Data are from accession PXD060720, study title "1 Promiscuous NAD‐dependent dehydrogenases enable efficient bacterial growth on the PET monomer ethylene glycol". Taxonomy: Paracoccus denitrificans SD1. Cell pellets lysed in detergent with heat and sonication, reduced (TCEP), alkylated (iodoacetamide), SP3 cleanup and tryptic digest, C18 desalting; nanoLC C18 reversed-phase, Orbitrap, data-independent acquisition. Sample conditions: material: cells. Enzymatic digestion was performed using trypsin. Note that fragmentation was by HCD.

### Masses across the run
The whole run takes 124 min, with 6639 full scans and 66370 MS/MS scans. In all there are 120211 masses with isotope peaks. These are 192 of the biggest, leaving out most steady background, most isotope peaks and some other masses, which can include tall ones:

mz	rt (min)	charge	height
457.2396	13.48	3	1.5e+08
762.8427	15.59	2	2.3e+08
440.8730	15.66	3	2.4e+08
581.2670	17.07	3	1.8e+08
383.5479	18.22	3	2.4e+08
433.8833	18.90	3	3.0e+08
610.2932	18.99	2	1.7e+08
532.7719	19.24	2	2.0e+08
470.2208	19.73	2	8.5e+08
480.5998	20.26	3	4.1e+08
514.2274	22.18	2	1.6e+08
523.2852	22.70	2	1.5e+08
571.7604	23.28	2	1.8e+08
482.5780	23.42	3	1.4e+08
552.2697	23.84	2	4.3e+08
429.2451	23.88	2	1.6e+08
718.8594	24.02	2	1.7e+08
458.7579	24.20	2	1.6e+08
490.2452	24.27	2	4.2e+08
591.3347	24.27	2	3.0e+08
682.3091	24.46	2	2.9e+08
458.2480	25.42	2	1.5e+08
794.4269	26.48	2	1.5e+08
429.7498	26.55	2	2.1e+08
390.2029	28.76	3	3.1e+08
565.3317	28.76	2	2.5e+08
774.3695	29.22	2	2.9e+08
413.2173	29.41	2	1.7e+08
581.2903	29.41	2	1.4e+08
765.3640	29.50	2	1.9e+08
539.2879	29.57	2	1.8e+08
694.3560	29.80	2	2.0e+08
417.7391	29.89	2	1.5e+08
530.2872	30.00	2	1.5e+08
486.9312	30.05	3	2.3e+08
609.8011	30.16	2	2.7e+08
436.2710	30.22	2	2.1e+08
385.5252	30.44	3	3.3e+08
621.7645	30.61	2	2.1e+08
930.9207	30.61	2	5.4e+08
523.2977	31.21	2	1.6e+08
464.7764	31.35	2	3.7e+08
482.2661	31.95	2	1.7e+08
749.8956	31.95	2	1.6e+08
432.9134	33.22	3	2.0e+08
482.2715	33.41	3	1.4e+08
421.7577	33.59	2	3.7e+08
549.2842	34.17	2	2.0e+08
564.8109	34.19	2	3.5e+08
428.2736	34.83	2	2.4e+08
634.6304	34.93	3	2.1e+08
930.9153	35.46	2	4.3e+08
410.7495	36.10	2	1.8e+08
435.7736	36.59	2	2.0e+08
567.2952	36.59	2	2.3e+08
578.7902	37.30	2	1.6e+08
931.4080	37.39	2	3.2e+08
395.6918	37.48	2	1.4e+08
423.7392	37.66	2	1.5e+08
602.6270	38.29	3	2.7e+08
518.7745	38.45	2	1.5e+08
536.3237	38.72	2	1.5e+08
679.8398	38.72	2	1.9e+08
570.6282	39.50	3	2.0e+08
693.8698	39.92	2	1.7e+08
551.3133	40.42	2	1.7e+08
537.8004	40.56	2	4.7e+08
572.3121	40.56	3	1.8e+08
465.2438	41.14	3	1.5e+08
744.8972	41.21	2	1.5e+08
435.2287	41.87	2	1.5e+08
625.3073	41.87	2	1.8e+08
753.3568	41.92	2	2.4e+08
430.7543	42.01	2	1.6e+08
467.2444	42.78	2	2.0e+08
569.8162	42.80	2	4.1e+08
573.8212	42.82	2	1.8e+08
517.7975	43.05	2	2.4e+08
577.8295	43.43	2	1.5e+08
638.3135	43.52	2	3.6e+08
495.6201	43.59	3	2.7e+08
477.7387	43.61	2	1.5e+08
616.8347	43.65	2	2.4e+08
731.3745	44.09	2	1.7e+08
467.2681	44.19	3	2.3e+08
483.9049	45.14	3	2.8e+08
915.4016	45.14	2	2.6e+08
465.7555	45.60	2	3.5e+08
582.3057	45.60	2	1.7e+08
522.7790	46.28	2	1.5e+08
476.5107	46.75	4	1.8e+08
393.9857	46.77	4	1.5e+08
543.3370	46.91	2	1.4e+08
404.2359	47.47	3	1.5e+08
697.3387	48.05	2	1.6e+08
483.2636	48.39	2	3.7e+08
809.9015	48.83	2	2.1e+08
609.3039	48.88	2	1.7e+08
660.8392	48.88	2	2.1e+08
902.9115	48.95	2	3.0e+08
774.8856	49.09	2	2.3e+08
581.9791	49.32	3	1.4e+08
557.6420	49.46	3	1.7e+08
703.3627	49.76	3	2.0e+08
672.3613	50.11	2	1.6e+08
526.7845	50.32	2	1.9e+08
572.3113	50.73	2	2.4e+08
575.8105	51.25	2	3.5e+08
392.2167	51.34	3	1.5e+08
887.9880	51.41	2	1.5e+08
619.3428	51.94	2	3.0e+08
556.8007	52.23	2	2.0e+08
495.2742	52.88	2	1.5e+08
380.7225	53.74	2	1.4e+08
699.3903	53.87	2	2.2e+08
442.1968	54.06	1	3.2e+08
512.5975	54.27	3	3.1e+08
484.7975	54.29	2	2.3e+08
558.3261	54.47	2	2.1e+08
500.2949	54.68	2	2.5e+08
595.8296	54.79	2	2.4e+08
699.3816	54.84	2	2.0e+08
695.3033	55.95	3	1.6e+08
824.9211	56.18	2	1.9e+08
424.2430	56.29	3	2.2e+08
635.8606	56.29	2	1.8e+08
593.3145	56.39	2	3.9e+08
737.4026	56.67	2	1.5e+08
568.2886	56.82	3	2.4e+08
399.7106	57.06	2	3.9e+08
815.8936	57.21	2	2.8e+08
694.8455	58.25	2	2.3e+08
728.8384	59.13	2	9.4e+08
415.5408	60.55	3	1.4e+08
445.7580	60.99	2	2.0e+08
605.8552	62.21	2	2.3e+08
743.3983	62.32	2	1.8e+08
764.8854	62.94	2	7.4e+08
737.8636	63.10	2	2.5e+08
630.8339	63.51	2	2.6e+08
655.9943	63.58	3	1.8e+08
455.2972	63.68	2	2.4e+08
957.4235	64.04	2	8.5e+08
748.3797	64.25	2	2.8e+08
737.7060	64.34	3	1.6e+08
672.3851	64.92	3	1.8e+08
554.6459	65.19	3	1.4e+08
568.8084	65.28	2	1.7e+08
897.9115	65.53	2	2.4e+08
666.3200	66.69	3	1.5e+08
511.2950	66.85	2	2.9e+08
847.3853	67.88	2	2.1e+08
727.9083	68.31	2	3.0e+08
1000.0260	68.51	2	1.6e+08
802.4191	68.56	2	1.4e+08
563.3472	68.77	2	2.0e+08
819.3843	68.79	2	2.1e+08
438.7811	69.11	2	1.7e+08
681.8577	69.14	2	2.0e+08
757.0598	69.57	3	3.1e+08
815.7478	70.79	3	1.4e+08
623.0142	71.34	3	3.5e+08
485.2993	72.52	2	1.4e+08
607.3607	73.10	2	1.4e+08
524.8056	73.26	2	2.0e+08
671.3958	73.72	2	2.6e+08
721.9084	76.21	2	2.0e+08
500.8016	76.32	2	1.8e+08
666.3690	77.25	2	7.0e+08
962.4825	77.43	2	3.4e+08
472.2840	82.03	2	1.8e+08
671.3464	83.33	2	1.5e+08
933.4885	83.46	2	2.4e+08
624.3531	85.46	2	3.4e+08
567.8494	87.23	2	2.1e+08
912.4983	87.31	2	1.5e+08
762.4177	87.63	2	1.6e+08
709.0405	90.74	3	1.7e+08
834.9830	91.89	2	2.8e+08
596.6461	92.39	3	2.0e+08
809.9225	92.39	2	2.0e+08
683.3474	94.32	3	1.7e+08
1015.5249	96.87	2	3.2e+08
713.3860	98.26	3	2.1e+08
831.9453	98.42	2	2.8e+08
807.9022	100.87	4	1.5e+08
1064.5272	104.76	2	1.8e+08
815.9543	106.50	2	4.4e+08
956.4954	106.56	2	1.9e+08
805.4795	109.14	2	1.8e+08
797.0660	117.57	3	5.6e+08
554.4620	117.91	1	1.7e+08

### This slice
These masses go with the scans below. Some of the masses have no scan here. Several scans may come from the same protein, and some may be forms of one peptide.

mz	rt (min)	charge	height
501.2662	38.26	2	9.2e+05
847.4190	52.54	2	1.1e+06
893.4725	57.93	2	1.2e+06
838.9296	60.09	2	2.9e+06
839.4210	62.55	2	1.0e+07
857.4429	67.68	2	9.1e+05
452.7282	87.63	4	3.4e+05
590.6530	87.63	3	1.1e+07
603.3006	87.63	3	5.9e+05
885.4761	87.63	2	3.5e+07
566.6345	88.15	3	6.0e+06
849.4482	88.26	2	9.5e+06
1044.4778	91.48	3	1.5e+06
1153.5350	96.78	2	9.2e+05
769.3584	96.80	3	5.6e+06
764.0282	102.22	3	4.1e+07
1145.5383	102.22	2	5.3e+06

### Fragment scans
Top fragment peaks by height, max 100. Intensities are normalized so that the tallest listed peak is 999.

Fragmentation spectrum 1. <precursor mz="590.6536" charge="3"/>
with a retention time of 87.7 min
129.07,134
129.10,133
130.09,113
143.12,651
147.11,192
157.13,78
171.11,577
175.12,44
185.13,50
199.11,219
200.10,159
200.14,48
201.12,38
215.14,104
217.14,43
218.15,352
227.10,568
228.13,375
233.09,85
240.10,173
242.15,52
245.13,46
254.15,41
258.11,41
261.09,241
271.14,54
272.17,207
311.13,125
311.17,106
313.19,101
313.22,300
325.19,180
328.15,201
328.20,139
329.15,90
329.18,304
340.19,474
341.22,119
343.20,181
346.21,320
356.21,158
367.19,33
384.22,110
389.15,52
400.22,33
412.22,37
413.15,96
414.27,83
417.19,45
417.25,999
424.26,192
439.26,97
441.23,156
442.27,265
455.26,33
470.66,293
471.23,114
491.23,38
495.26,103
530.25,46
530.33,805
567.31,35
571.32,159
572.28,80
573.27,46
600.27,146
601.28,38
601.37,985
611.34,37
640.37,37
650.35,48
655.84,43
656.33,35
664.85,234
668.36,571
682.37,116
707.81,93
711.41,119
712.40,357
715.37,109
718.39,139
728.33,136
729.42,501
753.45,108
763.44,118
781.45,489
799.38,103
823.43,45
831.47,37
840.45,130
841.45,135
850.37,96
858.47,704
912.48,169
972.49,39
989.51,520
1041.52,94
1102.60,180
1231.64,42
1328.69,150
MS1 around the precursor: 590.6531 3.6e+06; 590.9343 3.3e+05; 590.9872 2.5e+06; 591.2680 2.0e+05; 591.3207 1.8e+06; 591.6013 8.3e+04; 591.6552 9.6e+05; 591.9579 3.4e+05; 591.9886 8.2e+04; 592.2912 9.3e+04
Call: VAGITPEIMEQALAQAK
How sure: near certain, 99%
Assignments: 147.11 (y1); 218.15 (y2); 346.21 (y3); 417.25 (y4); 530.33 (y5); 601.37 (y6); 729.42 (y7); 858.47 (y8); 989.51 (y9); 495.26 (y9^2); 1102.60 (y10); 1231.64 (y11); 1328.69 (y12); 664.85 (y12^2); 715.37 (y13^2); 171.11 (b2); 228.13 (b3); 341.22 (b4); 442.27 (b5); 668.36 (b7); 781.45 (b8); 912.48 (b9); 1041.52 (b10); 129.10 (y1-18); 130.09 (y1-17); 201.12 (y2-17); 328.20 (y3-18); 329.18 (y3-17); 400.22 (y4-17); 712.40 (y7-17); 840.45 (y8-18); 972.49 (y9-17); 655.84 (y12-18^2); 656.33 (y12-17^2); 650.35 (b7-18); 763.44 (b8-18); 143.12 (a2); 200.14 (a3); 313.22 (a4); 414.27 (a5); 640.37 (a7); 753.45 (a8); 129.07 (internal-AG); 157.13 (internal-AL-28); 185.13 (internal-AL); 199.11 (internal-TP); 200.10 (internal-QA); 215.14 (internal-IT); 217.14 (internal-IM-28); 227.10 (internal-PE); 233.09 (internal-ME-28); 240.10 (internal-EQ-18); 242.15 (internal-AGI); 245.13 (internal-IM); 258.11 (internal-EQ); 261.09 (internal-ME); 271.14 (internal-AQA); 311.13 (internal-EQA-18); 313.19 (internal-QAL); 328.15 (internal-TPE); 329.15 (internal-EQA); 340.19 (internal-PEI); 343.20 (internal-AGIT); 384.22 (internal-QALA); 389.15 (internal-MEQ); 441.23 (internal-ITPE); 471.23 (internal-PEIM); 600.27 (internal-PEIME); 728.33 (internal-PEIMEQ); 841.45 (y8-18 13C)

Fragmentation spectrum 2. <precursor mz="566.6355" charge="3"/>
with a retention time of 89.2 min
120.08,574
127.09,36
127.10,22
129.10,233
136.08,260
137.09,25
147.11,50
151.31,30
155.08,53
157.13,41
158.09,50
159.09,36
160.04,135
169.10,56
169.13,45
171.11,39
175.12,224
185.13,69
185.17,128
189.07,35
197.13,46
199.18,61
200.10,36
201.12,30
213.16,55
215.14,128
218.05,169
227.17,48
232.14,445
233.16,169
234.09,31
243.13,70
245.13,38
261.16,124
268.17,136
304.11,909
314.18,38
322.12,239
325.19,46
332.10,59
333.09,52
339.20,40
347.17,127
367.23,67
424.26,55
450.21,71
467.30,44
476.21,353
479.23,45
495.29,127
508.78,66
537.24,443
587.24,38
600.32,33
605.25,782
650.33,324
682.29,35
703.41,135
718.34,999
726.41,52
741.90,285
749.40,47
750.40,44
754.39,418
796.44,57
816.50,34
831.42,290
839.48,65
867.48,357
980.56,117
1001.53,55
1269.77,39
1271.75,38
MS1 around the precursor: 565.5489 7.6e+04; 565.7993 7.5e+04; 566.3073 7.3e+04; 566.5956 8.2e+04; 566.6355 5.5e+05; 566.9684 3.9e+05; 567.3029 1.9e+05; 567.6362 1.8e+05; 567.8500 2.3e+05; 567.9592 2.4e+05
Call: APVAGVAMGLILEEDGR
How sure: near certain, 99%
Assignments: 175.12 (y1); 232.14 (y2); 347.17 (y3); 476.21 (y4); 605.25 (y5); 718.34 (y6); 831.42 (y7); 1001.53 (y9); 169.10 (b2); 268.17 (b3); 339.20 (b4); 495.29 (b6); 754.39 (b9); 867.48 (b10); 980.56 (b11); 158.09 (y1-17); 587.24 (y5-18); 467.30 (a6); 839.48 (a10); 169.13 (internal-PV-28); 171.11 (internal-VA); 189.07 (internal-MG); 197.13 (internal-PV); 199.18 (internal-LI-28); 215.14 (internal-LE-28); 227.17 (internal-LI); 243.13 (internal-LE); 325.19 (internal-PVAG); 424.26 (internal-PVAGV)

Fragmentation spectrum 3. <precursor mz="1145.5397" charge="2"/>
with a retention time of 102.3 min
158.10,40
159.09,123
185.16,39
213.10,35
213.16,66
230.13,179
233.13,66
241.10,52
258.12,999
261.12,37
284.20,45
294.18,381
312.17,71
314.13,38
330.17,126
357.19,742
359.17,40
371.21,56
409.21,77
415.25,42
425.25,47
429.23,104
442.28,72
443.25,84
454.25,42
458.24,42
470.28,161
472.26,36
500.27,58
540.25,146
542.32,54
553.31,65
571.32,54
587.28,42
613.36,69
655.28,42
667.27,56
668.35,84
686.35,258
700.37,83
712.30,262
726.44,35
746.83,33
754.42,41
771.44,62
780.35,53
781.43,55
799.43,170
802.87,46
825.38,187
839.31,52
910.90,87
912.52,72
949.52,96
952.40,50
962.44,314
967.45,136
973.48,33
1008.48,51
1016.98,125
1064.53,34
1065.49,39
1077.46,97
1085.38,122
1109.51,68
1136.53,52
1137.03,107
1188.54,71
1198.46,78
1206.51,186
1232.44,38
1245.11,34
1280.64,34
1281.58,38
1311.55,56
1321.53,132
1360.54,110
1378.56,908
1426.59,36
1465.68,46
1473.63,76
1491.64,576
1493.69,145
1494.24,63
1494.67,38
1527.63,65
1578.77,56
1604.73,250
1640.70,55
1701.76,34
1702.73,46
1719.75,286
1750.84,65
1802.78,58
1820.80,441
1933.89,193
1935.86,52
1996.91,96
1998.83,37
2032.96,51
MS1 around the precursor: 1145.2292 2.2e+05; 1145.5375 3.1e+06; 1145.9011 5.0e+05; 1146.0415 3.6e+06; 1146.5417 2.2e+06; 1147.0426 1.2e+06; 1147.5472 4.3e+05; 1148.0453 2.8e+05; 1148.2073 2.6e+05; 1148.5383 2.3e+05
Call: WAVLTDILGDEDHLGDMDFK
How sure: near certain, 98%
Assignments: 294.18 (y2); 409.21 (y3); 540.25 (y4); 655.28 (y5); 712.30 (y6); 825.38 (y7); 962.44 (y8); 1077.46 (y9); 1206.51 (y10); 1321.53 (y11); 1378.56 (y12); 1491.64 (y13); 1604.73 (y14); 802.87 (y14^2); 1719.75 (y15); 1820.80 (y16); 910.90 (y16^2); 1933.89 (y17); 967.45 (y17^2); 2032.96 (y18); 1016.98 (y18^2); 258.12 (b2); 357.19 (b3); 470.28 (b4); 571.32 (b5); 686.35 (b6); 799.43 (b7); 912.52 (b8); 1465.68 (b13); 1578.77 (b14); 1750.84 (b16); 1360.54 (y12-18); 1473.63 (y13-18); 1702.73 (y15-17); 1802.78 (y16-18); 553.31 (b5-18); 668.35 (b6-18); 230.13 (a2); 442.28 (a4); 771.44 (a7); 1136.53 (p-18^2); 1137.03 (p-17^2); 185.16 (internal-VL-28); 213.16 (internal-VL); 284.20 (internal-AVL); 330.17 (internal-LTD); 429.23 (internal-VLTD); 159.09 (imm W)

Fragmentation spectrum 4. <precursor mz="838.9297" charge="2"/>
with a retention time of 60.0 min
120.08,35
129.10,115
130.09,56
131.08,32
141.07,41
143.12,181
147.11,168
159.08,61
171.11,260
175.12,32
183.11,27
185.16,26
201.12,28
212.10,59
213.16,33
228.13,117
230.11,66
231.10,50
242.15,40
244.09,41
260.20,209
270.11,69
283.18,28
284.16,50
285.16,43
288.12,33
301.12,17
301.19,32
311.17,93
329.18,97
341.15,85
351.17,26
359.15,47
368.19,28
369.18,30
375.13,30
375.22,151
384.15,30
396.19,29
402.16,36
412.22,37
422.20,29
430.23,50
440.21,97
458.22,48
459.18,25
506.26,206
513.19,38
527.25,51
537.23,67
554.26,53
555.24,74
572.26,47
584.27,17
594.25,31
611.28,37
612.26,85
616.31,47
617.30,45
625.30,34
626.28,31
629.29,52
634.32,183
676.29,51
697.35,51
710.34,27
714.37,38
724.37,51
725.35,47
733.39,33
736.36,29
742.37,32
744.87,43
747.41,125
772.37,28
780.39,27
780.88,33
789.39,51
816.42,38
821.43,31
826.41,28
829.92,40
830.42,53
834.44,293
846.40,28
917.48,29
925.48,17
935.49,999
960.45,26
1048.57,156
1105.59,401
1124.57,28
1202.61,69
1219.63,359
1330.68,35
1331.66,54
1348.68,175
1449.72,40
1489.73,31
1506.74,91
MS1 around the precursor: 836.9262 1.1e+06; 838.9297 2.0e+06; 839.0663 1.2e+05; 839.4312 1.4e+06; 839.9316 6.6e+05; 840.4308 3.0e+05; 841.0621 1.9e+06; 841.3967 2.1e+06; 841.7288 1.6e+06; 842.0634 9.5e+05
Call: VAGTENGITSLQMDIK
How sure: near certain, 99%
Assignments: 147.11 (y1); 260.20 (y2); 375.22 (y3); 506.26 (y4); 634.32 (y5); 747.41 (y6); 834.44 (y7); 935.49 (y8); 1048.57 (y9); 1105.59 (y10); 1219.63 (y11); 1348.68 (y12); 1449.72 (y13); 1506.74 (y14); 789.39 (y15^2); 171.11 (b2); 228.13 (b3); 329.18 (b4); 458.22 (b5); 572.26 (b6); 629.29 (b7); 742.37 (b8); 129.10 (y1-18); 130.09 (y1-17); 616.31 (y5-18); 617.30 (y5-17); 816.42 (y7-18); 917.48 (y8-18); 1202.61 (y11-17); 1330.68 (y12-18); 1331.66 (y12-17); 1489.73 (y14-17); 744.87 (y14-18^2); 780.39 (y15-18^2); 780.88 (y15-17^2); 311.17 (b4-18); 440.21 (b5-18); 554.26 (b6-18); 555.24 (b6-17); 611.28 (b7-18); 612.26 (b7-17); 724.37 (b8-18); 143.12 (a2); 301.19 (a4); 430.23 (a5); 714.37 (a8); 829.92 (p-18^2); 830.42 (p-17^2); 131.08 (internal-GT-28); 141.07 (internal-GT-18); 159.08 (internal-GT); 183.11 (internal-SL-18); 201.12 (internal-SL); 212.10 (internal-AGT-18); 230.11 (internal-AGT); 231.10 (internal-TE); 242.15 (internal-LQ); 244.09 (internal-EN); 270.11 (internal-GTE-18); 285.16 (internal-NGI); 288.12 (internal-GTE); 301.12 (internal-ENG); 359.15 (internal-AGTE); 375.13 (internal-QMD); 402.16 (internal-GTEN)

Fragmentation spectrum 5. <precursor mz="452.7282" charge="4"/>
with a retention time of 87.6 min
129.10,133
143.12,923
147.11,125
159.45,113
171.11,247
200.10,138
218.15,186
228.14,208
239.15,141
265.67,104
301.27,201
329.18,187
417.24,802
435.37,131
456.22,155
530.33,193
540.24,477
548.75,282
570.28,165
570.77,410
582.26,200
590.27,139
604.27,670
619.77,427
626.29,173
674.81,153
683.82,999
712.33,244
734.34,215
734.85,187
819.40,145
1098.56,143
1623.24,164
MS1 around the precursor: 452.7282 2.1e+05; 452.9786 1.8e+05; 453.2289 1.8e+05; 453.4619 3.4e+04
Compared with scan 1, this peptide measures about 37.94 Da heavier. Recurring here: scan 1's b2, b3, y1, y2, y4 and y5. Moved by the same mass, divided by the ion's charge: scan 1's y12^2 to 683.82, y13^2 to 734.34.
Call: VAGITPEIMEQALAQAK with a calcium ion in place of two protons (+37.947 Da); the site is not settled
How sure: very likely, 90%
Assignments: 147.11 (y1); 218.15 (y2); 417.24 (y4); 530.33 (y5); 265.67 (y5^2); 570.77 (y10^2); 683.82 (y12^2); 734.34 (y13^2); 819.40 (y15^2); 171.11 (b2); 228.14 (b3); 129.10 (y1-18); 329.18 (y3-17); 626.29 (y11-18^2); 674.81 (y12-18^2); 143.12 (a2); 200.10 (internal-QA)

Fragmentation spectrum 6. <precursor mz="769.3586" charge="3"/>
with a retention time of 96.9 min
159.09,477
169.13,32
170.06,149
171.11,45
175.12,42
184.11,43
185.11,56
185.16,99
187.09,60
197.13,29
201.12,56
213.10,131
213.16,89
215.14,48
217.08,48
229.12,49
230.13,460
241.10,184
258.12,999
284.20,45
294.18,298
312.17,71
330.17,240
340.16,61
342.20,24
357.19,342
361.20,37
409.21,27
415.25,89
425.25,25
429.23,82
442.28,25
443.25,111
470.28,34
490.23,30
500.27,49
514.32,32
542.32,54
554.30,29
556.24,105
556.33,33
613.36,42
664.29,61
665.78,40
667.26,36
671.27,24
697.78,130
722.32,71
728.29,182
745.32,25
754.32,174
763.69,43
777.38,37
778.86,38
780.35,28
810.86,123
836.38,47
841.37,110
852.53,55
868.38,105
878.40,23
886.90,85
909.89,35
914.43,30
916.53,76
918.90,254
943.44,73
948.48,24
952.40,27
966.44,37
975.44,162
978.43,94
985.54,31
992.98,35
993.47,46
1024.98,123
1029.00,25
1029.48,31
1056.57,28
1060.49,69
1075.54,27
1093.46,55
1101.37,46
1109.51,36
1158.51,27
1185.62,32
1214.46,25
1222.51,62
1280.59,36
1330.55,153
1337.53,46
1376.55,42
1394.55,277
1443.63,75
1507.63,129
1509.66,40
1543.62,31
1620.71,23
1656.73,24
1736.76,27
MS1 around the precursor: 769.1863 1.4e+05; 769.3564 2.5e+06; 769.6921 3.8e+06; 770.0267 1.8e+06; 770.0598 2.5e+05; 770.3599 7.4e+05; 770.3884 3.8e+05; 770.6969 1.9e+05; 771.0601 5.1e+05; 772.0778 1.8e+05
Relative to scan 3, this peptide measures about 15.99 Da heavier. Shared peaks include that scan's b2, b3, b4, y2 and y3. Moved by the same mass: scan 3's y4 to 556.24, y5 to 671.27, y6 to 728.29, y7 to 841.37, y8 to 978.43.
Call: WAVLTDILGDEDHLGDM(ox)DFK
How sure: near certain, 99%
Assignments: 294.18 (y2); 409.21 (y3); 556.24 (y4); 671.27 (y5); 728.29 (y6); 841.37 (y7); 978.43 (y8); 1093.46 (y9); 1222.51 (y10); 1337.53 (y11); 1394.55 (y12); 697.78 (y12^2); 1507.63 (y13); 754.32 (y13^2); 1620.71 (y14); 810.86 (y14^2); 868.38 (y15^2); 918.90 (y16^2); 975.44 (y17^2); 1024.98 (y18^2); 1060.49 (y19^2); 258.12 (b2); 357.19 (b3); 470.28 (b4); 664.29 (y6-64); 777.38 (y7-64); 914.43 (y8-64); 1158.51 (y10-64); 1330.55 (y12-64); 1376.55 (y12-18); 665.78 (y12-64^2); 1443.63 (y13-64); 722.32 (y13-64^2); 745.32 (y13-18^2); 778.86 (y14-64^2); 836.38 (y15-64^2); 886.90 (y16-64^2); 909.89 (y16-18^2); 943.44 (y17-64^2); 966.44 (y17-18^2); 992.98 (y18-64^2); 230.13 (a2); 442.28 (a4); 763.69 (p-17^3); 171.11 (internal-AV); 185.16 (internal-VL-28); 197.13 (internal-LT-18); 201.12 (internal-DI-28); 213.16 (internal-VL); 215.14 (internal-LT); 217.08 (internal-TD); 229.12 (internal-DI); 284.20 (internal-AVL); 330.17 (internal-LTD); 342.20 (internal-DIL); 429.23 (internal-VLTD); 443.25 (internal-LTDI); 159.09 (imm W)

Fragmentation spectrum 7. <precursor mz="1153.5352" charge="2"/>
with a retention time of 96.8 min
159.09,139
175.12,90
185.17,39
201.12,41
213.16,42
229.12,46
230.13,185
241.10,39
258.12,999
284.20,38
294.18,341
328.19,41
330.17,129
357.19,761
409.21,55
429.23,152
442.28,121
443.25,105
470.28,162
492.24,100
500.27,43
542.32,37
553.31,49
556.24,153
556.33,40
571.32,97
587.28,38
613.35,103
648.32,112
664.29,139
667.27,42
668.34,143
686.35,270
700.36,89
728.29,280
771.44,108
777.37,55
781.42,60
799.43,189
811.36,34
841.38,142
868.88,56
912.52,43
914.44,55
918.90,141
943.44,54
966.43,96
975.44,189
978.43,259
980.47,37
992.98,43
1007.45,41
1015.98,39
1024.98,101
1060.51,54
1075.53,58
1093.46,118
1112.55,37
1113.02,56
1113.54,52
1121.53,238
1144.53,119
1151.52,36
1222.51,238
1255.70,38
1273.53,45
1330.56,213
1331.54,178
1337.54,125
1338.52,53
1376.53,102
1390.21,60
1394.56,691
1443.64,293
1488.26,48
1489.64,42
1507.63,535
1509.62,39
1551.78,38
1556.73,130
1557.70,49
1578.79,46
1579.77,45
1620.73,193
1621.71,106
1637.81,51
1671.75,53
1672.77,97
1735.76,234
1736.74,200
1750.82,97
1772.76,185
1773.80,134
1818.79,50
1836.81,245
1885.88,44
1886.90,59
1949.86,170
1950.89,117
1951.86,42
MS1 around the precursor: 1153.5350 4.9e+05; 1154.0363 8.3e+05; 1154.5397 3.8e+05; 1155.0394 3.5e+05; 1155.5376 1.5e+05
The same neutral mass as scan 6, at another charge and at about the same time. Recurring here: that scan's y11, y12, y13, y14, y16^2, y17^2, y18^2 and y19^2.
Call: WAVLTDILGDEDHLGDM(ox)DFK
How sure: near certain, 99%
Assignments: 294.18 (y2); 409.21 (y3); 556.24 (y4); 728.29 (y6); 841.38 (y7); 978.43 (y8); 1093.46 (y9); 1222.51 (y10); 1337.54 (y11); 1394.56 (y12); 1507.63 (y13); 1620.73 (y14); 1735.76 (y15); 1836.81 (y16); 918.90 (y16^2); 1949.86 (y17); 975.44 (y17^2); 1024.98 (y18^2); 1060.51 (y19^2); 258.12 (b2); 357.19 (b3); 470.28 (b4); 571.32 (b5); 686.35 (b6); 799.43 (b7); 912.52 (b8); 1578.79 (b14); 1750.82 (b16); 492.24 (y4-64); 664.29 (y6-64); 777.37 (y7-64); 914.44 (y8-64); 1273.53 (y11-64); 1330.56 (y12-64); 1376.53 (y12-18); 1443.64 (y13-64); 1489.64 (y13-18); 1556.73 (y14-64); 1671.75 (y15-64); 1818.79 (y16-18); 1885.88 (y17-64); 943.44 (y17-64^2); 966.43 (y17-18^2); 992.98 (y18-64^2); 1015.98 (y18-18^2); 553.31 (b5-18); 668.34 (b6-18); 781.42 (b7-18); 230.13 (a2); 442.28 (a4); 771.44 (a7); 1121.53 (p-64^2); 1144.53 (p-18^2); 185.17 (internal-VL-28); 201.12 (internal-DI-28); 213.16 (internal-VL); 229.12 (internal-DI); 284.20 (internal-AVL); 330.17 (internal-LTD); 429.23 (internal-VLTD); 443.25 (internal-LTDI); 159.09 (imm W); 1886.90 (y17-64 13C)

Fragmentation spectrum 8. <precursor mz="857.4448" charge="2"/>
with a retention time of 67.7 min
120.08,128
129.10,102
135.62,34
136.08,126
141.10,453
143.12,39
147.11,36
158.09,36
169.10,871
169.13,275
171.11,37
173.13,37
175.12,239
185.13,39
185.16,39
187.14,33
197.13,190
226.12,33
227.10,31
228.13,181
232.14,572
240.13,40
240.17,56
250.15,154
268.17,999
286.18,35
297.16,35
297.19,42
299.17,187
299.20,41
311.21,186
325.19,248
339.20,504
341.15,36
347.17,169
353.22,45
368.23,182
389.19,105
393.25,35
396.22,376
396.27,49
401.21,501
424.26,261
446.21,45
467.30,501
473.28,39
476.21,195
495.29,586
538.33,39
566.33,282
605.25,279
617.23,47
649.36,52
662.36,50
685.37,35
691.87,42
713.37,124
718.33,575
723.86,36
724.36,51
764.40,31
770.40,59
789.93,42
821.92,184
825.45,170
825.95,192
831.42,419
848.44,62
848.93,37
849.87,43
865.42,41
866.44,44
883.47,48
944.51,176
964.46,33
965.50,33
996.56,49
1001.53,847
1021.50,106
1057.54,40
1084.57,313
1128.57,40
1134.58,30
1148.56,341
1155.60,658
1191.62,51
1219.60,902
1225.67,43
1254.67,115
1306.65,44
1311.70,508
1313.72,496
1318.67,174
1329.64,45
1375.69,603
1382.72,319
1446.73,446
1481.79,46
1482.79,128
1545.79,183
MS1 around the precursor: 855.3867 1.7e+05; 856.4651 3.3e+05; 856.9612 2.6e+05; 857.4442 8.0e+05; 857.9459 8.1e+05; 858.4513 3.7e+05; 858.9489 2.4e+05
Against scan 2, the neutral mass is about 15.99 Da heavier. Shared peaks include scan 2's y1, y2, y3, y4, y5, y6, y7 and y9. Shifted by that mass: scan 2's b10 to 883.47, b11 to 996.56.
Call: APVAGVAM(ox)GLILEEDGR
How sure: near certain, 99%
Assignments: 175.12 (y1); 232.14 (y2); 347.17 (y3); 476.21 (y4); 605.25 (y5); 718.33 (y6); 831.42 (y7); 944.51 (y8); 1001.53 (y9); 1148.56 (y10); 1219.60 (y11); 1318.67 (y12); 1375.69 (y13); 1446.73 (y14); 723.86 (y14^2); 1545.79 (y15); 821.92 (y16^2); 169.10 (b2); 268.17 (b3); 339.20 (b4); 396.22 (b5); 495.29 (b6); 566.33 (b7); 713.37 (b8); 883.47 (b10); 996.56 (b11); 158.09 (y1-17); 1084.57 (y10-64); 1155.60 (y11-64); 1254.67 (y12-64); 1311.70 (y13-64); 1382.72 (y14-64); 691.87 (y14-64^2); 1481.79 (y15-64); 764.40 (y15-18^2); 789.93 (y16-64^2); 250.15 (b3-18); 141.10 (a2); 240.17 (a3); 311.21 (a4); 368.23 (a5); 467.30 (a6); 538.33 (a7); 685.37 (a8); 825.45 (p-64^2); 848.44 (p-18^2); 848.93 (p-17^2); 143.12 (internal-VA-28); 169.13 (internal-PV-28); 171.11 (internal-VA); 197.13 (internal-PV); 228.13 (internal-VAG); 299.17 (internal-AGVA); 325.19 (internal-PVAG); 389.19 (internal-AM(ox)GL); 424.26 (internal-PVAGV); 724.36 (y14^2 13C); 825.95 (p-64^2 13C)

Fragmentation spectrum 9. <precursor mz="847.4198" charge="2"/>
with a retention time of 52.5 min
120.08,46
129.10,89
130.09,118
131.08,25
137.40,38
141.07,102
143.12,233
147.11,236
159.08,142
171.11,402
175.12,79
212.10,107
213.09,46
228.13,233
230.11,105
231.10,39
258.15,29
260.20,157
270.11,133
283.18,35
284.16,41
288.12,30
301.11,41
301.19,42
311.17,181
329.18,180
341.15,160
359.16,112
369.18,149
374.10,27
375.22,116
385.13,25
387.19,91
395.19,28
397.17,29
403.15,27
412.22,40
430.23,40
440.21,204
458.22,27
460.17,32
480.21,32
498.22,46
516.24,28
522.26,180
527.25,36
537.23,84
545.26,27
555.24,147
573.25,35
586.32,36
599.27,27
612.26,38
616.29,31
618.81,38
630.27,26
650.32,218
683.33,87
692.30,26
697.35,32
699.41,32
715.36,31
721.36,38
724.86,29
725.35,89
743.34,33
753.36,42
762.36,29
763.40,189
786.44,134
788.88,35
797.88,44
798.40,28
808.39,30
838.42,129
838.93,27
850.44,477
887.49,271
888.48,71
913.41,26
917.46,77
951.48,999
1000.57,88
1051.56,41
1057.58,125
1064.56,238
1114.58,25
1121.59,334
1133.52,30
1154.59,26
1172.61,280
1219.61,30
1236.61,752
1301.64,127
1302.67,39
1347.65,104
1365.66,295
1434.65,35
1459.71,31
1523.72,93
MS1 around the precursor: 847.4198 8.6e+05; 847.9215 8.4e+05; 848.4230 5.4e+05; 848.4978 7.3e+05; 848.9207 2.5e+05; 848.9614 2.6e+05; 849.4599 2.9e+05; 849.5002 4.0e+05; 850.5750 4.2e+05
Relative to scan 4, this peptide measures about 16.98 Da heavier. Shared peaks include that scan's b2, b3, b4, b5, y1, y2 and y3. Shifted by that mass, divided by the ion's charge: scan 4's y11 to 1236.61, y12 to 1365.66, y14 to 1523.72, y15^2 to 797.88.
Call: VAGTEN(deam)GITSLQM(ox)DIK
How sure: near certain, 99%
Assignments: 147.11 (y1); 260.20 (y2); 375.22 (y3); 522.26 (y4); 650.32 (y5); 763.40 (y6); 850.44 (y7); 951.48 (y8); 1064.56 (y9); 1121.59 (y10); 1236.61 (y11); 618.81 (y11^2); 1365.66 (y12); 683.33 (y12^2); 1523.72 (y14); 762.36 (y14^2); 797.88 (y15^2); 171.11 (b2); 228.13 (b3); 329.18 (b4); 458.22 (b5); 573.25 (b6); 630.27 (b7); 1434.65 (b14); 129.10 (y1-18); 130.09 (y1-17); 586.32 (y5-64); 786.44 (y7-64); 887.49 (y8-64); 1000.57 (y9-64); 1057.58 (y10-64); 1172.61 (y11-64); 1347.65 (y12-18); 724.86 (y13-18^2); 753.36 (y14-18^2); 788.88 (y15-18^2); 311.17 (b4-18); 440.21 (b5-18); 555.24 (b6-18); 612.26 (b7-18); 725.35 (b8-18); 143.12 (a2); 301.19 (a4); 430.23 (a5); 545.26 (a6); 838.42 (p-18^2); 131.08 (internal-GT-28); 141.07 (internal-GT-18); 159.08 (internal-GT); 212.10 (internal-AGT-18); 213.09 (internal-TE-18); 230.11 (internal-AGT); 231.10 (internal-TE); 270.11 (internal-GTE-18); 288.12 (internal-GTE); 359.16 (internal-AGTE); 387.19 (internal-N(deam)GIT); 403.15 (internal-GTEN(deam))

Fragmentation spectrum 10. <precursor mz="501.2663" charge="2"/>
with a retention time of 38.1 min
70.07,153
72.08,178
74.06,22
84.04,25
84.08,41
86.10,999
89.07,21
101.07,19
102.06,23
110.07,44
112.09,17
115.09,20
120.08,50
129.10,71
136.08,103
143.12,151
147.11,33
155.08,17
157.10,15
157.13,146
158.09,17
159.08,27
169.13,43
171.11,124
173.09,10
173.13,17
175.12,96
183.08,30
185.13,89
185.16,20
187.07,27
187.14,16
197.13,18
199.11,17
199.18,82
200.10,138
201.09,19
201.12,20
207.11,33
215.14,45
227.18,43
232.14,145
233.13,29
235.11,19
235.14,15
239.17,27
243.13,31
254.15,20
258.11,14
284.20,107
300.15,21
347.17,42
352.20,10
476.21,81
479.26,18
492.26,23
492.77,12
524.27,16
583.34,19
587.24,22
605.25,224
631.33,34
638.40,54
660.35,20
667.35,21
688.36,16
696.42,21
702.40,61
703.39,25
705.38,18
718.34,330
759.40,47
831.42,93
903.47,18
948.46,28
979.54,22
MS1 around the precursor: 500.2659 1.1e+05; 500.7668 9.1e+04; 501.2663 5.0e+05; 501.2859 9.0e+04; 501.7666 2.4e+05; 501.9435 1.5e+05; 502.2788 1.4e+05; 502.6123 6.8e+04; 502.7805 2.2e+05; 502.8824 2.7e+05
Compared with scan 2, this peptide measures about 696.37 Da lighter. Recurring here: that scan's y1, y2, y3, y4, y5, y6 and y7. Shifted by that mass: that scan's b10 to 171.11 (b2 here), b11 to 284.20 (b3 here).
Call: GLILEEDGR
How sure: near certain, 99%
Assignments: 175.12 (y1); 232.14 (y2); 347.17 (y3); 476.21 (y4); 605.25 (y5); 718.34 (y6); 831.42 (y7); 171.11 (b2); 284.20 (b3); 158.09 (y1-17); 587.24 (y5-18); 143.12 (a2); 492.26 (p-18^2); 199.18 (internal-LI-28); 215.14 (internal-LE-28); 227.18 (internal-LI); 243.13 (internal-LE); 84.04 (imm E-18); 86.10 (imm L/I); 102.06 (imm E); 112.09 (imm R-17)

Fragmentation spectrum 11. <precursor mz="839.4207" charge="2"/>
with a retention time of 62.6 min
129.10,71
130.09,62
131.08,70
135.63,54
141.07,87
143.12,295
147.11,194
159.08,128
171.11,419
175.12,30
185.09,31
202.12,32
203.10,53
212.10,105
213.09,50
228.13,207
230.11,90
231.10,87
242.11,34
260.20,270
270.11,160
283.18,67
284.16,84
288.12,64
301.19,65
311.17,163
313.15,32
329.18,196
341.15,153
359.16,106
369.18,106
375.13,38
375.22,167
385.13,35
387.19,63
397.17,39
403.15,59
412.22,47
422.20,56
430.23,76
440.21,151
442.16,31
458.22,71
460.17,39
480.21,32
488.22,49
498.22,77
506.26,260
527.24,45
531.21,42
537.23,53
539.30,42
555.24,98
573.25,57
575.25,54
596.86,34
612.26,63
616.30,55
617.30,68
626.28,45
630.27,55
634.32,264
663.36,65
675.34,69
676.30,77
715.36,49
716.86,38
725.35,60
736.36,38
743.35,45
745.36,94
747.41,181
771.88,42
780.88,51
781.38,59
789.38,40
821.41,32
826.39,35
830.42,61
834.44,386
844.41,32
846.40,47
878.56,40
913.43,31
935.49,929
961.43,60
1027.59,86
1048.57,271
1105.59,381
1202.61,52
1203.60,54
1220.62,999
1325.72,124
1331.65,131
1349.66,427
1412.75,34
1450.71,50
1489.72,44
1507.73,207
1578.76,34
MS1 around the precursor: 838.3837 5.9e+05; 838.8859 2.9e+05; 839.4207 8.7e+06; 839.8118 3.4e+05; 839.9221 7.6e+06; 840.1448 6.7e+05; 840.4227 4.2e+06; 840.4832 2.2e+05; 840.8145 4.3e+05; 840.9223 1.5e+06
Relative to scan 4, this peptide measures about 0.98 Da heavier. Recurring here: scan 4's y3, y4, y5, y6, y7, y8, y9 and y10. Moved by the same mass: scan 4's b6 to 573.25, b7 to 630.27, b8 to 743.35, y11 to 1220.62, y12 to 1349.66.
Call: VAGTEN(deam)GITSLQMDIK
How sure: near certain, 99%
Assignments: 147.11 (y1); 260.20 (y2); 375.22 (y3); 506.26 (y4); 634.32 (y5); 747.41 (y6); 834.44 (y7); 935.49 (y8); 1048.57 (y9); 1105.59 (y10); 1220.62 (y11); 1349.66 (y12); 675.34 (y12^2); 1450.71 (y13); 1507.73 (y14); 1578.76 (y15); 171.11 (b2); 228.13 (b3); 329.18 (b4); 458.22 (b5); 573.25 (b6); 630.27 (b7); 743.35 (b8); 844.41 (b9); 129.10 (y1-18); 130.09 (y1-17); 617.30 (y5-17); 1202.61 (y11-18); 1203.60 (y11-17); 1331.65 (y12-18); 716.86 (y13-18^2); 1489.72 (y14-18); 745.36 (y14-18^2); 780.88 (y15-18^2); 311.17 (b4-18); 440.21 (b5-18); 555.24 (b6-18); 612.26 (b7-18); 725.35 (b8-18); 826.39 (b9-18); 913.43 (b10-18); 143.12 (a2); 301.19 (a4); 430.23 (a5); 715.36 (a8); 830.42 (p-18^2); 131.08 (internal-GT-28); 141.07 (internal-GT-18); 159.08 (internal-GT); 203.10 (internal-TE-28); 212.10 (internal-AGT-18); 213.09 (internal-TE-18); 230.11 (internal-AGT); 231.10 (internal-TE); 270.11 (internal-GTE-18); 288.12 (internal-GTE); 359.16 (internal-AGTE); 375.13 (internal-QMD); 387.19 (internal-N(deam)GIT); 403.15 (internal-GTEN(deam)); 781.38 (y15-18^2 13C)

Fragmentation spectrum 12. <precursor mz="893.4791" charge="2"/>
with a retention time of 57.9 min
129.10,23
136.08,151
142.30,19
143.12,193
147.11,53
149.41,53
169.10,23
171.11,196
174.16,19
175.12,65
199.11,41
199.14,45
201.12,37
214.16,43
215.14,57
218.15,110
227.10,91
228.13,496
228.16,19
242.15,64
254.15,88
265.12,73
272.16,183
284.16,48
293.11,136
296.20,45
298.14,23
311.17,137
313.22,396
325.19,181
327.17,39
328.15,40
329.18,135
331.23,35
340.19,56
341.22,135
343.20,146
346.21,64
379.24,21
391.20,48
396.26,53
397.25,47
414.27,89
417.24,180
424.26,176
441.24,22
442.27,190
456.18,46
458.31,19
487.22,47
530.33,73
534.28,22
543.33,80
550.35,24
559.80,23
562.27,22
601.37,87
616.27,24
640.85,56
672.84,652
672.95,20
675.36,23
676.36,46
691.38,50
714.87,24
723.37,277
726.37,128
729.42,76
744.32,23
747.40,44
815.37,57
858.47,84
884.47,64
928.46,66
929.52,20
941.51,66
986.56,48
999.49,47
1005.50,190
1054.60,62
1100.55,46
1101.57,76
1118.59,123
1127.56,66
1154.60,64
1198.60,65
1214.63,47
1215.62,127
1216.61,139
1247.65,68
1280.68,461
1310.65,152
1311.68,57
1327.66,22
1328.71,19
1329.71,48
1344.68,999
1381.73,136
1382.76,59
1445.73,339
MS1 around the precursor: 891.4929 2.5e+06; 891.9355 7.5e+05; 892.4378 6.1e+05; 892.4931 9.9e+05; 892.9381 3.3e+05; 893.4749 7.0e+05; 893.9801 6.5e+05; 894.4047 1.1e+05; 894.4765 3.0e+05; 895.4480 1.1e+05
Relative to scan 1, the neutral mass is about 16.00 Da heavier. The peaks in common include that scan's y1, y2, y3, y4, y5, y6, y7 and y8. Moved by the same mass, divided by the ion's charge: scan 1's y9 to 1005.50, y10 to 1118.59, y12 to 1344.68, y12^2 to 672.84, y13^2 to 723.37.
Call: VAGITPEIM(ox)EQALAQAK
How sure: very likely, 90%
Assignments: 147.11 (y1); 218.15 (y2); 346.21 (y3); 417.24 (y4); 530.33 (y5); 601.37 (y6); 729.42 (y7); 858.47 (y8); 1005.50 (y9); 1118.59 (y10); 559.80 (y10^2); 1344.68 (y12); 672.84 (y12^2); 1445.73 (y13); 723.37 (y13^2); 171.11 (b2); 228.13 (b3); 341.22 (b4); 442.27 (b5); 129.10 (y1-18); 201.12 (y2-17); 329.18 (y3-17); 941.51 (y9-64); 1280.68 (y12-64); 1327.66 (y12-17); 1381.73 (y13-64); 424.26 (b5-18); 143.12 (a2); 313.22 (a4); 414.27 (a5); 884.47 (p-18^2); 199.11 (internal-TP); 215.14 (internal-IT); 227.10 (internal-PE); 242.15 (internal-AGI); 254.15 (internal-GIT-18); 272.16 (internal-GIT); 328.15 (internal-TPE); 340.19 (internal-PEI); 343.20 (internal-AGIT); 441.24 (internal-ITPE); 487.22 (internal-PEIM(ox)); 744.32 (internal-PEIM(ox)EQ)

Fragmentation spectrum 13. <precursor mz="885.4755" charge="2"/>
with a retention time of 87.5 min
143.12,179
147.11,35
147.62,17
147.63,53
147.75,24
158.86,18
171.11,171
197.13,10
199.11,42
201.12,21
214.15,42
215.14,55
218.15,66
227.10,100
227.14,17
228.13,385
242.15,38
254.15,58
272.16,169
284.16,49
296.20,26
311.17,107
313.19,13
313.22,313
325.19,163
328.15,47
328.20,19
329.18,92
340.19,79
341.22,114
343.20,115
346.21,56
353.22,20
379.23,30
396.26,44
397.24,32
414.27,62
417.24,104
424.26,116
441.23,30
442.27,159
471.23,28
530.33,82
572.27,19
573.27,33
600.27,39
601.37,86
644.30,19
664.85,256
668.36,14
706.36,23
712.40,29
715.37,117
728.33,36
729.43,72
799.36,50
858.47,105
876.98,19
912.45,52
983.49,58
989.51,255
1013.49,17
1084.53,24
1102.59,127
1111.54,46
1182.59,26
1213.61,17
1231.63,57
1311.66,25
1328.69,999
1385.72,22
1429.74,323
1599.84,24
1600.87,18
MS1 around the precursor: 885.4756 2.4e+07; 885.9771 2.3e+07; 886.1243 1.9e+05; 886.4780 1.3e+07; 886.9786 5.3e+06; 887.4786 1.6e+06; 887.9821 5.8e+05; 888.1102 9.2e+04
Same neutral mass as scan 1, at another charge and at about the same time. Shared peaks include scan 1's y7, y8, y9, y10, y11, y12, y12^2 and y13^2.
Call: VAGITPEIMEQALAQAK
How sure: near certain, 99%
Assignments: 147.11 (y1); 218.15 (y2); 346.21 (y3); 417.24 (y4); 530.33 (y5); 601.37 (y6); 729.43 (y7); 858.47 (y8); 989.51 (y9); 1102.59 (y10); 1231.63 (y11); 1328.69 (y12); 664.85 (y12^2); 1429.74 (y13); 715.37 (y13^2); 1599.84 (y15); 171.11 (b2); 228.13 (b3); 341.22 (b4); 442.27 (b5); 668.36 (b7); 201.12 (y2-17); 328.20 (y3-18); 329.18 (y3-17); 712.40 (y7-17); 1213.61 (y11-18); 1311.66 (y12-17); 706.36 (y13-18^2); 424.26 (b5-18); 143.12 (a2); 313.22 (a4); 414.27 (a5); 197.13 (internal-IT-18); 199.11 (internal-TP); 215.14 (internal-IT); 227.10 (internal-PE); 242.15 (internal-AGI); 254.15 (internal-GIT-18); 272.16 (internal-GIT); 328.15 (internal-TPE); 340.19 (internal-PEI); 343.20 (internal-AGIT); 441.23 (internal-ITPE); 471.23 (internal-PEIM); 600.27 (internal-PEIME); 728.33 (internal-PEIMEQ)

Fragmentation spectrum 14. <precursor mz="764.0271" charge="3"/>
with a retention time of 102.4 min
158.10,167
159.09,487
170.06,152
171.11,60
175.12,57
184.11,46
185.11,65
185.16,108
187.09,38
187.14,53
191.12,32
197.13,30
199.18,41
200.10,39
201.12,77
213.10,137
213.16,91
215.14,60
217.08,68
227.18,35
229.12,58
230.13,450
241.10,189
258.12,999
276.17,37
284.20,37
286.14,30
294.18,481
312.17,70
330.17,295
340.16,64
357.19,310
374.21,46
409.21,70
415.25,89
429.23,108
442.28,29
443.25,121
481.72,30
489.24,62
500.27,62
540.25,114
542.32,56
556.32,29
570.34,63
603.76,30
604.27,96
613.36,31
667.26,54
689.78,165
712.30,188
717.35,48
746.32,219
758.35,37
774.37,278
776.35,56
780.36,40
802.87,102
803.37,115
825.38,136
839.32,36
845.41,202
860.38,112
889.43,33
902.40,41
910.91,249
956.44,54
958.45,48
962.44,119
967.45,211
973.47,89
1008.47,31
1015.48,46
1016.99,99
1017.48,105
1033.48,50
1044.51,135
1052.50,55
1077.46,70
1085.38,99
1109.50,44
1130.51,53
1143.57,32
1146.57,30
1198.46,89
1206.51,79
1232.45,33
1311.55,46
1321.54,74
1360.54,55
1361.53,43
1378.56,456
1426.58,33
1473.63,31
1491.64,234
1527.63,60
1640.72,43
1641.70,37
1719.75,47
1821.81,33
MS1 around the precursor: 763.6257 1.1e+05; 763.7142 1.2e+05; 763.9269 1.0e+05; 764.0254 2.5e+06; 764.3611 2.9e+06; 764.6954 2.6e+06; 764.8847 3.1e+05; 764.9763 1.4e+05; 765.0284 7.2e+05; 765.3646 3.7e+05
The same neutral mass as scan 3, at another charge and at about the same time. The peaks in common include scan 3's y10, y11, y12, y13, y14^2, y15, y16^2 and y17^2.
Call: WAVLTDILGDEDHLGDMDFK
How sure: near certain, 99%
Assignments: 294.18 (y2); 409.21 (y3); 540.25 (y4); 712.30 (y6); 825.38 (y7); 962.44 (y8); 481.72 (y8^2); 1077.46 (y9); 1206.51 (y10); 603.76 (y10^2); 1321.54 (y11); 1378.56 (y12); 689.78 (y12^2); 1491.64 (y13); 746.32 (y13^2); 802.87 (y14^2); 1719.75 (y15); 860.38 (y15^2); 910.91 (y16^2); 967.45 (y17^2); 1052.50 (y19^2); 258.12 (b2); 357.19 (b3); 276.17 (y2-18); 1360.54 (y12-18); 1361.53 (y12-17); 1473.63 (y13-18); 902.40 (y16-17^2); 958.45 (y17-18^2); 1008.47 (y18-17^2); 230.13 (a2); 758.35 (p-17^3); 171.11 (internal-AV); 185.16 (internal-VL-28); 187.14 (internal-LT-28); 197.13 (internal-LT-18); 199.18 (internal-IL-28); 201.12 (internal-DI-28); 213.16 (internal-VL); 215.14 (internal-LT); 217.08 (internal-TD); 227.18 (internal-IL); 229.12 (internal-DI); 284.20 (internal-AVL); 286.14 (internal-LGD); 330.17 (internal-LTD); 429.23 (internal-VLTD); 443.25 (internal-LTDI); 159.09 (imm W); 803.37 (y14^2 13C)

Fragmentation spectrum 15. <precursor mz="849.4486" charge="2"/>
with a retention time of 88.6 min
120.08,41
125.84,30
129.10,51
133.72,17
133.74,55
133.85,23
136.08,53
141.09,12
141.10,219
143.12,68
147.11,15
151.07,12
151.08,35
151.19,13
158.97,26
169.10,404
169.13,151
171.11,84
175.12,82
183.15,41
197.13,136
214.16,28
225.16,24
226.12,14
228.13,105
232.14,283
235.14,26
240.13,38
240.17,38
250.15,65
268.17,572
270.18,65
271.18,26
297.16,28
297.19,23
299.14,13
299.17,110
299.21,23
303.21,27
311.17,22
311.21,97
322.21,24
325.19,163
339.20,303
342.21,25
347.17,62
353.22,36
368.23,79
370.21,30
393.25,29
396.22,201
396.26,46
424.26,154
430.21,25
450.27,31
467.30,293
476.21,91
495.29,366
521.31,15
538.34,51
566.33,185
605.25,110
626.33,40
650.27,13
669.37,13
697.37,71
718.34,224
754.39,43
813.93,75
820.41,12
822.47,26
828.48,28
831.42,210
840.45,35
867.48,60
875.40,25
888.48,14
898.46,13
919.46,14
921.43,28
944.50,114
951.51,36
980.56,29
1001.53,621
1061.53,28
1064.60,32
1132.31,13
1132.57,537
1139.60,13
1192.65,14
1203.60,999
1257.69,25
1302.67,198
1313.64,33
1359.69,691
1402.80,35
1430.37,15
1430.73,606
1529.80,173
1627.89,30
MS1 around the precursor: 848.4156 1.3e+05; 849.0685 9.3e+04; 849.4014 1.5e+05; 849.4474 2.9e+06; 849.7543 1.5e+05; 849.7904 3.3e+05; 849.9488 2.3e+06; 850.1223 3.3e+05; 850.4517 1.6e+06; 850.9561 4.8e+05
Same neutral mass as scan 2, at another charge. The peaks in common include scan 2's y1, y2, y3, y4, y5, y6, y7 and y9.
Call: APVAGVAMGLILEEDGR
How sure: near certain, 99%
Assignments: 175.12 (y1); 232.14 (y2); 347.17 (y3); 476.21 (y4); 605.25 (y5); 718.34 (y6); 831.42 (y7); 944.50 (y8); 1001.53 (y9); 1132.57 (y10); 1203.60 (y11); 1302.67 (y12); 1359.69 (y13); 1430.73 (y14); 1529.80 (y15); 813.93 (y16^2); 169.10 (b2); 268.17 (b3); 339.20 (b4); 396.22 (b5); 495.29 (b6); 566.33 (b7); 697.37 (b8); 754.39 (b9); 867.48 (b10); 980.56 (b11); 250.15 (b3-18); 141.10 (a2); 240.17 (a3); 311.21 (a4); 368.23 (a5); 467.30 (a6); 538.34 (a7); 840.45 (p-18^2); 143.12 (internal-VA-28); 169.13 (internal-PV-28); 171.11 (internal-VA); 197.13 (internal-PV); 228.13 (internal-VAG); 299.17 (internal-AGVA); 325.19 (internal-PVAG); 424.26 (internal-PVAGV)

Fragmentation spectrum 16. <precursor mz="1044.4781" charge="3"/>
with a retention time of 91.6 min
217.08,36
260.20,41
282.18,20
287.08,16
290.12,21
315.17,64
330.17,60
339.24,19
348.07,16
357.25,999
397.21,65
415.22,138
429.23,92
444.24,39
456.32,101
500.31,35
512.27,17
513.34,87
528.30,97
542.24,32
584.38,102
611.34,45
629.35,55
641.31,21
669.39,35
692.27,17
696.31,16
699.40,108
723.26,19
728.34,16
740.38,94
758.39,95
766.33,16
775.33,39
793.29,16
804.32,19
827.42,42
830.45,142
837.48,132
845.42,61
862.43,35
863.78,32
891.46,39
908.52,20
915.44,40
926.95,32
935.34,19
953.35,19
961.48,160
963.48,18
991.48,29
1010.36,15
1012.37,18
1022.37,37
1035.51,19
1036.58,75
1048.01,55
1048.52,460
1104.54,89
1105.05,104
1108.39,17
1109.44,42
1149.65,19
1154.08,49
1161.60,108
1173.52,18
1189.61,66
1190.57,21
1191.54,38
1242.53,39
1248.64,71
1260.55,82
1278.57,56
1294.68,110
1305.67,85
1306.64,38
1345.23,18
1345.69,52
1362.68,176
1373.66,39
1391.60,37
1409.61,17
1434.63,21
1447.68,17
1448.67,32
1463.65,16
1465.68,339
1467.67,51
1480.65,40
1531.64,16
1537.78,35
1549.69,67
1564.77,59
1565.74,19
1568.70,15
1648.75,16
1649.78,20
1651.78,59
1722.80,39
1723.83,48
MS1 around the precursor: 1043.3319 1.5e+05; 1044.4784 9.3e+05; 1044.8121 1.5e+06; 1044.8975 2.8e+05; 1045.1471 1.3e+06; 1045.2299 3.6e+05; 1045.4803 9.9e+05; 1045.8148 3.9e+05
Call: VVSEITESN[+0.9840]GSSSMASVCGGSLSMMDAGVPLK
How sure: very likely, 90%
Assignments: 260.20 (y2); 357.25 (y3); 456.32 (y4); 513.34 (y5); 584.38 (y6); 699.40 (y7); 830.45 (y8); 961.48 (y9); 1048.52 (y10); 1161.60 (y11); 1248.64 (y12); 1305.67 (y13); 1362.68 (y14); 1465.68 (y15); 1564.77 (y16); 1651.78 (y17); 1722.80 (y18); 415.22 (b4); 528.30 (b5); 629.35 (b6); 758.39 (b7); 845.42 (b8); 1191.54 (b12); 1278.57 (b13); 1409.61 (b14); 1480.65 (b15); 339.24 (y3-18); 1447.68 (y15-18); 1448.67 (y15-17); 397.21 (b4-18); 611.34 (b6-18); 740.38 (b7-18); 827.42 (b8-18); 1173.52 (b12-18); 1260.55 (b13-18); 1391.60 (b14-18); 1549.69 (b16-18); 1648.75 (b17-18); 500.31 (a5); 217.08 (internal-SE); 290.12 (internal-SMA); 315.17 (internal-GGSL); 330.17 (internal-SEI); 429.23 (internal-VSEI)

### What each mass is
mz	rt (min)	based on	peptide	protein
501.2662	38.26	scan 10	GLILEEDGR	pnp
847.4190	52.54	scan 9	VAGTEN(deam)GITSLQM(ox)DIK	pnp
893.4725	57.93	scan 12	VAGITPEIM(ox)EQALAQAK	pnp
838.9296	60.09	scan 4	VAGTENGITSLQMDIK	pnp
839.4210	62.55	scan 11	VAGTEN(deam)GITSLQMDIK	pnp
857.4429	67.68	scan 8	APVAGVAM(ox)GLILEEDGR	pnp
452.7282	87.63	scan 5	VAGITPEIMEQALAQAK and a calcium ion in place of two protons (+37.947 Da), position not fixed by the fragments	pnp
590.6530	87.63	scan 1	VAGITPEIMEQALAQAK	pnp
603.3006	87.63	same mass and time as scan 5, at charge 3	VAGITPEIMEQALAQAK and a calcium ion in place of two protons (+37.947 Da), position not fixed by the fragments	pnp
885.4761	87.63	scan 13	VAGITPEIMEQALAQAK	pnp
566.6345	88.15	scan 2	APVAGVAMGLILEEDGR	pnp
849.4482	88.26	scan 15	APVAGVAMGLILEEDGR	pnp
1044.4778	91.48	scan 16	VVSEITESN[+0.9840]GSSSMASVCGGSLSMMDAGVPLK	pnp
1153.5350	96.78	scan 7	WAVLTDILGDEDHLGDM(ox)DFK	pnp
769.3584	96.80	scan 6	WAVLTDILGDEDHLGDM(ox)DFK	pnp
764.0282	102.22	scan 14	WAVLTDILGDEDHLGDMDFK	pnp
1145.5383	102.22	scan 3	WAVLTDILGDEDHLGDMDFK	pnp

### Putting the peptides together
- Scans 1, 2, 3, 4, 5, 6, 7, 8, 9, 10, 11, 12, 13, 14, 15 and 16: 6 peptides of Polyribonucleotide nucleotidyltransferase (pnp, A1B5P9). These scans cover residues 430-531 of its 715 residues.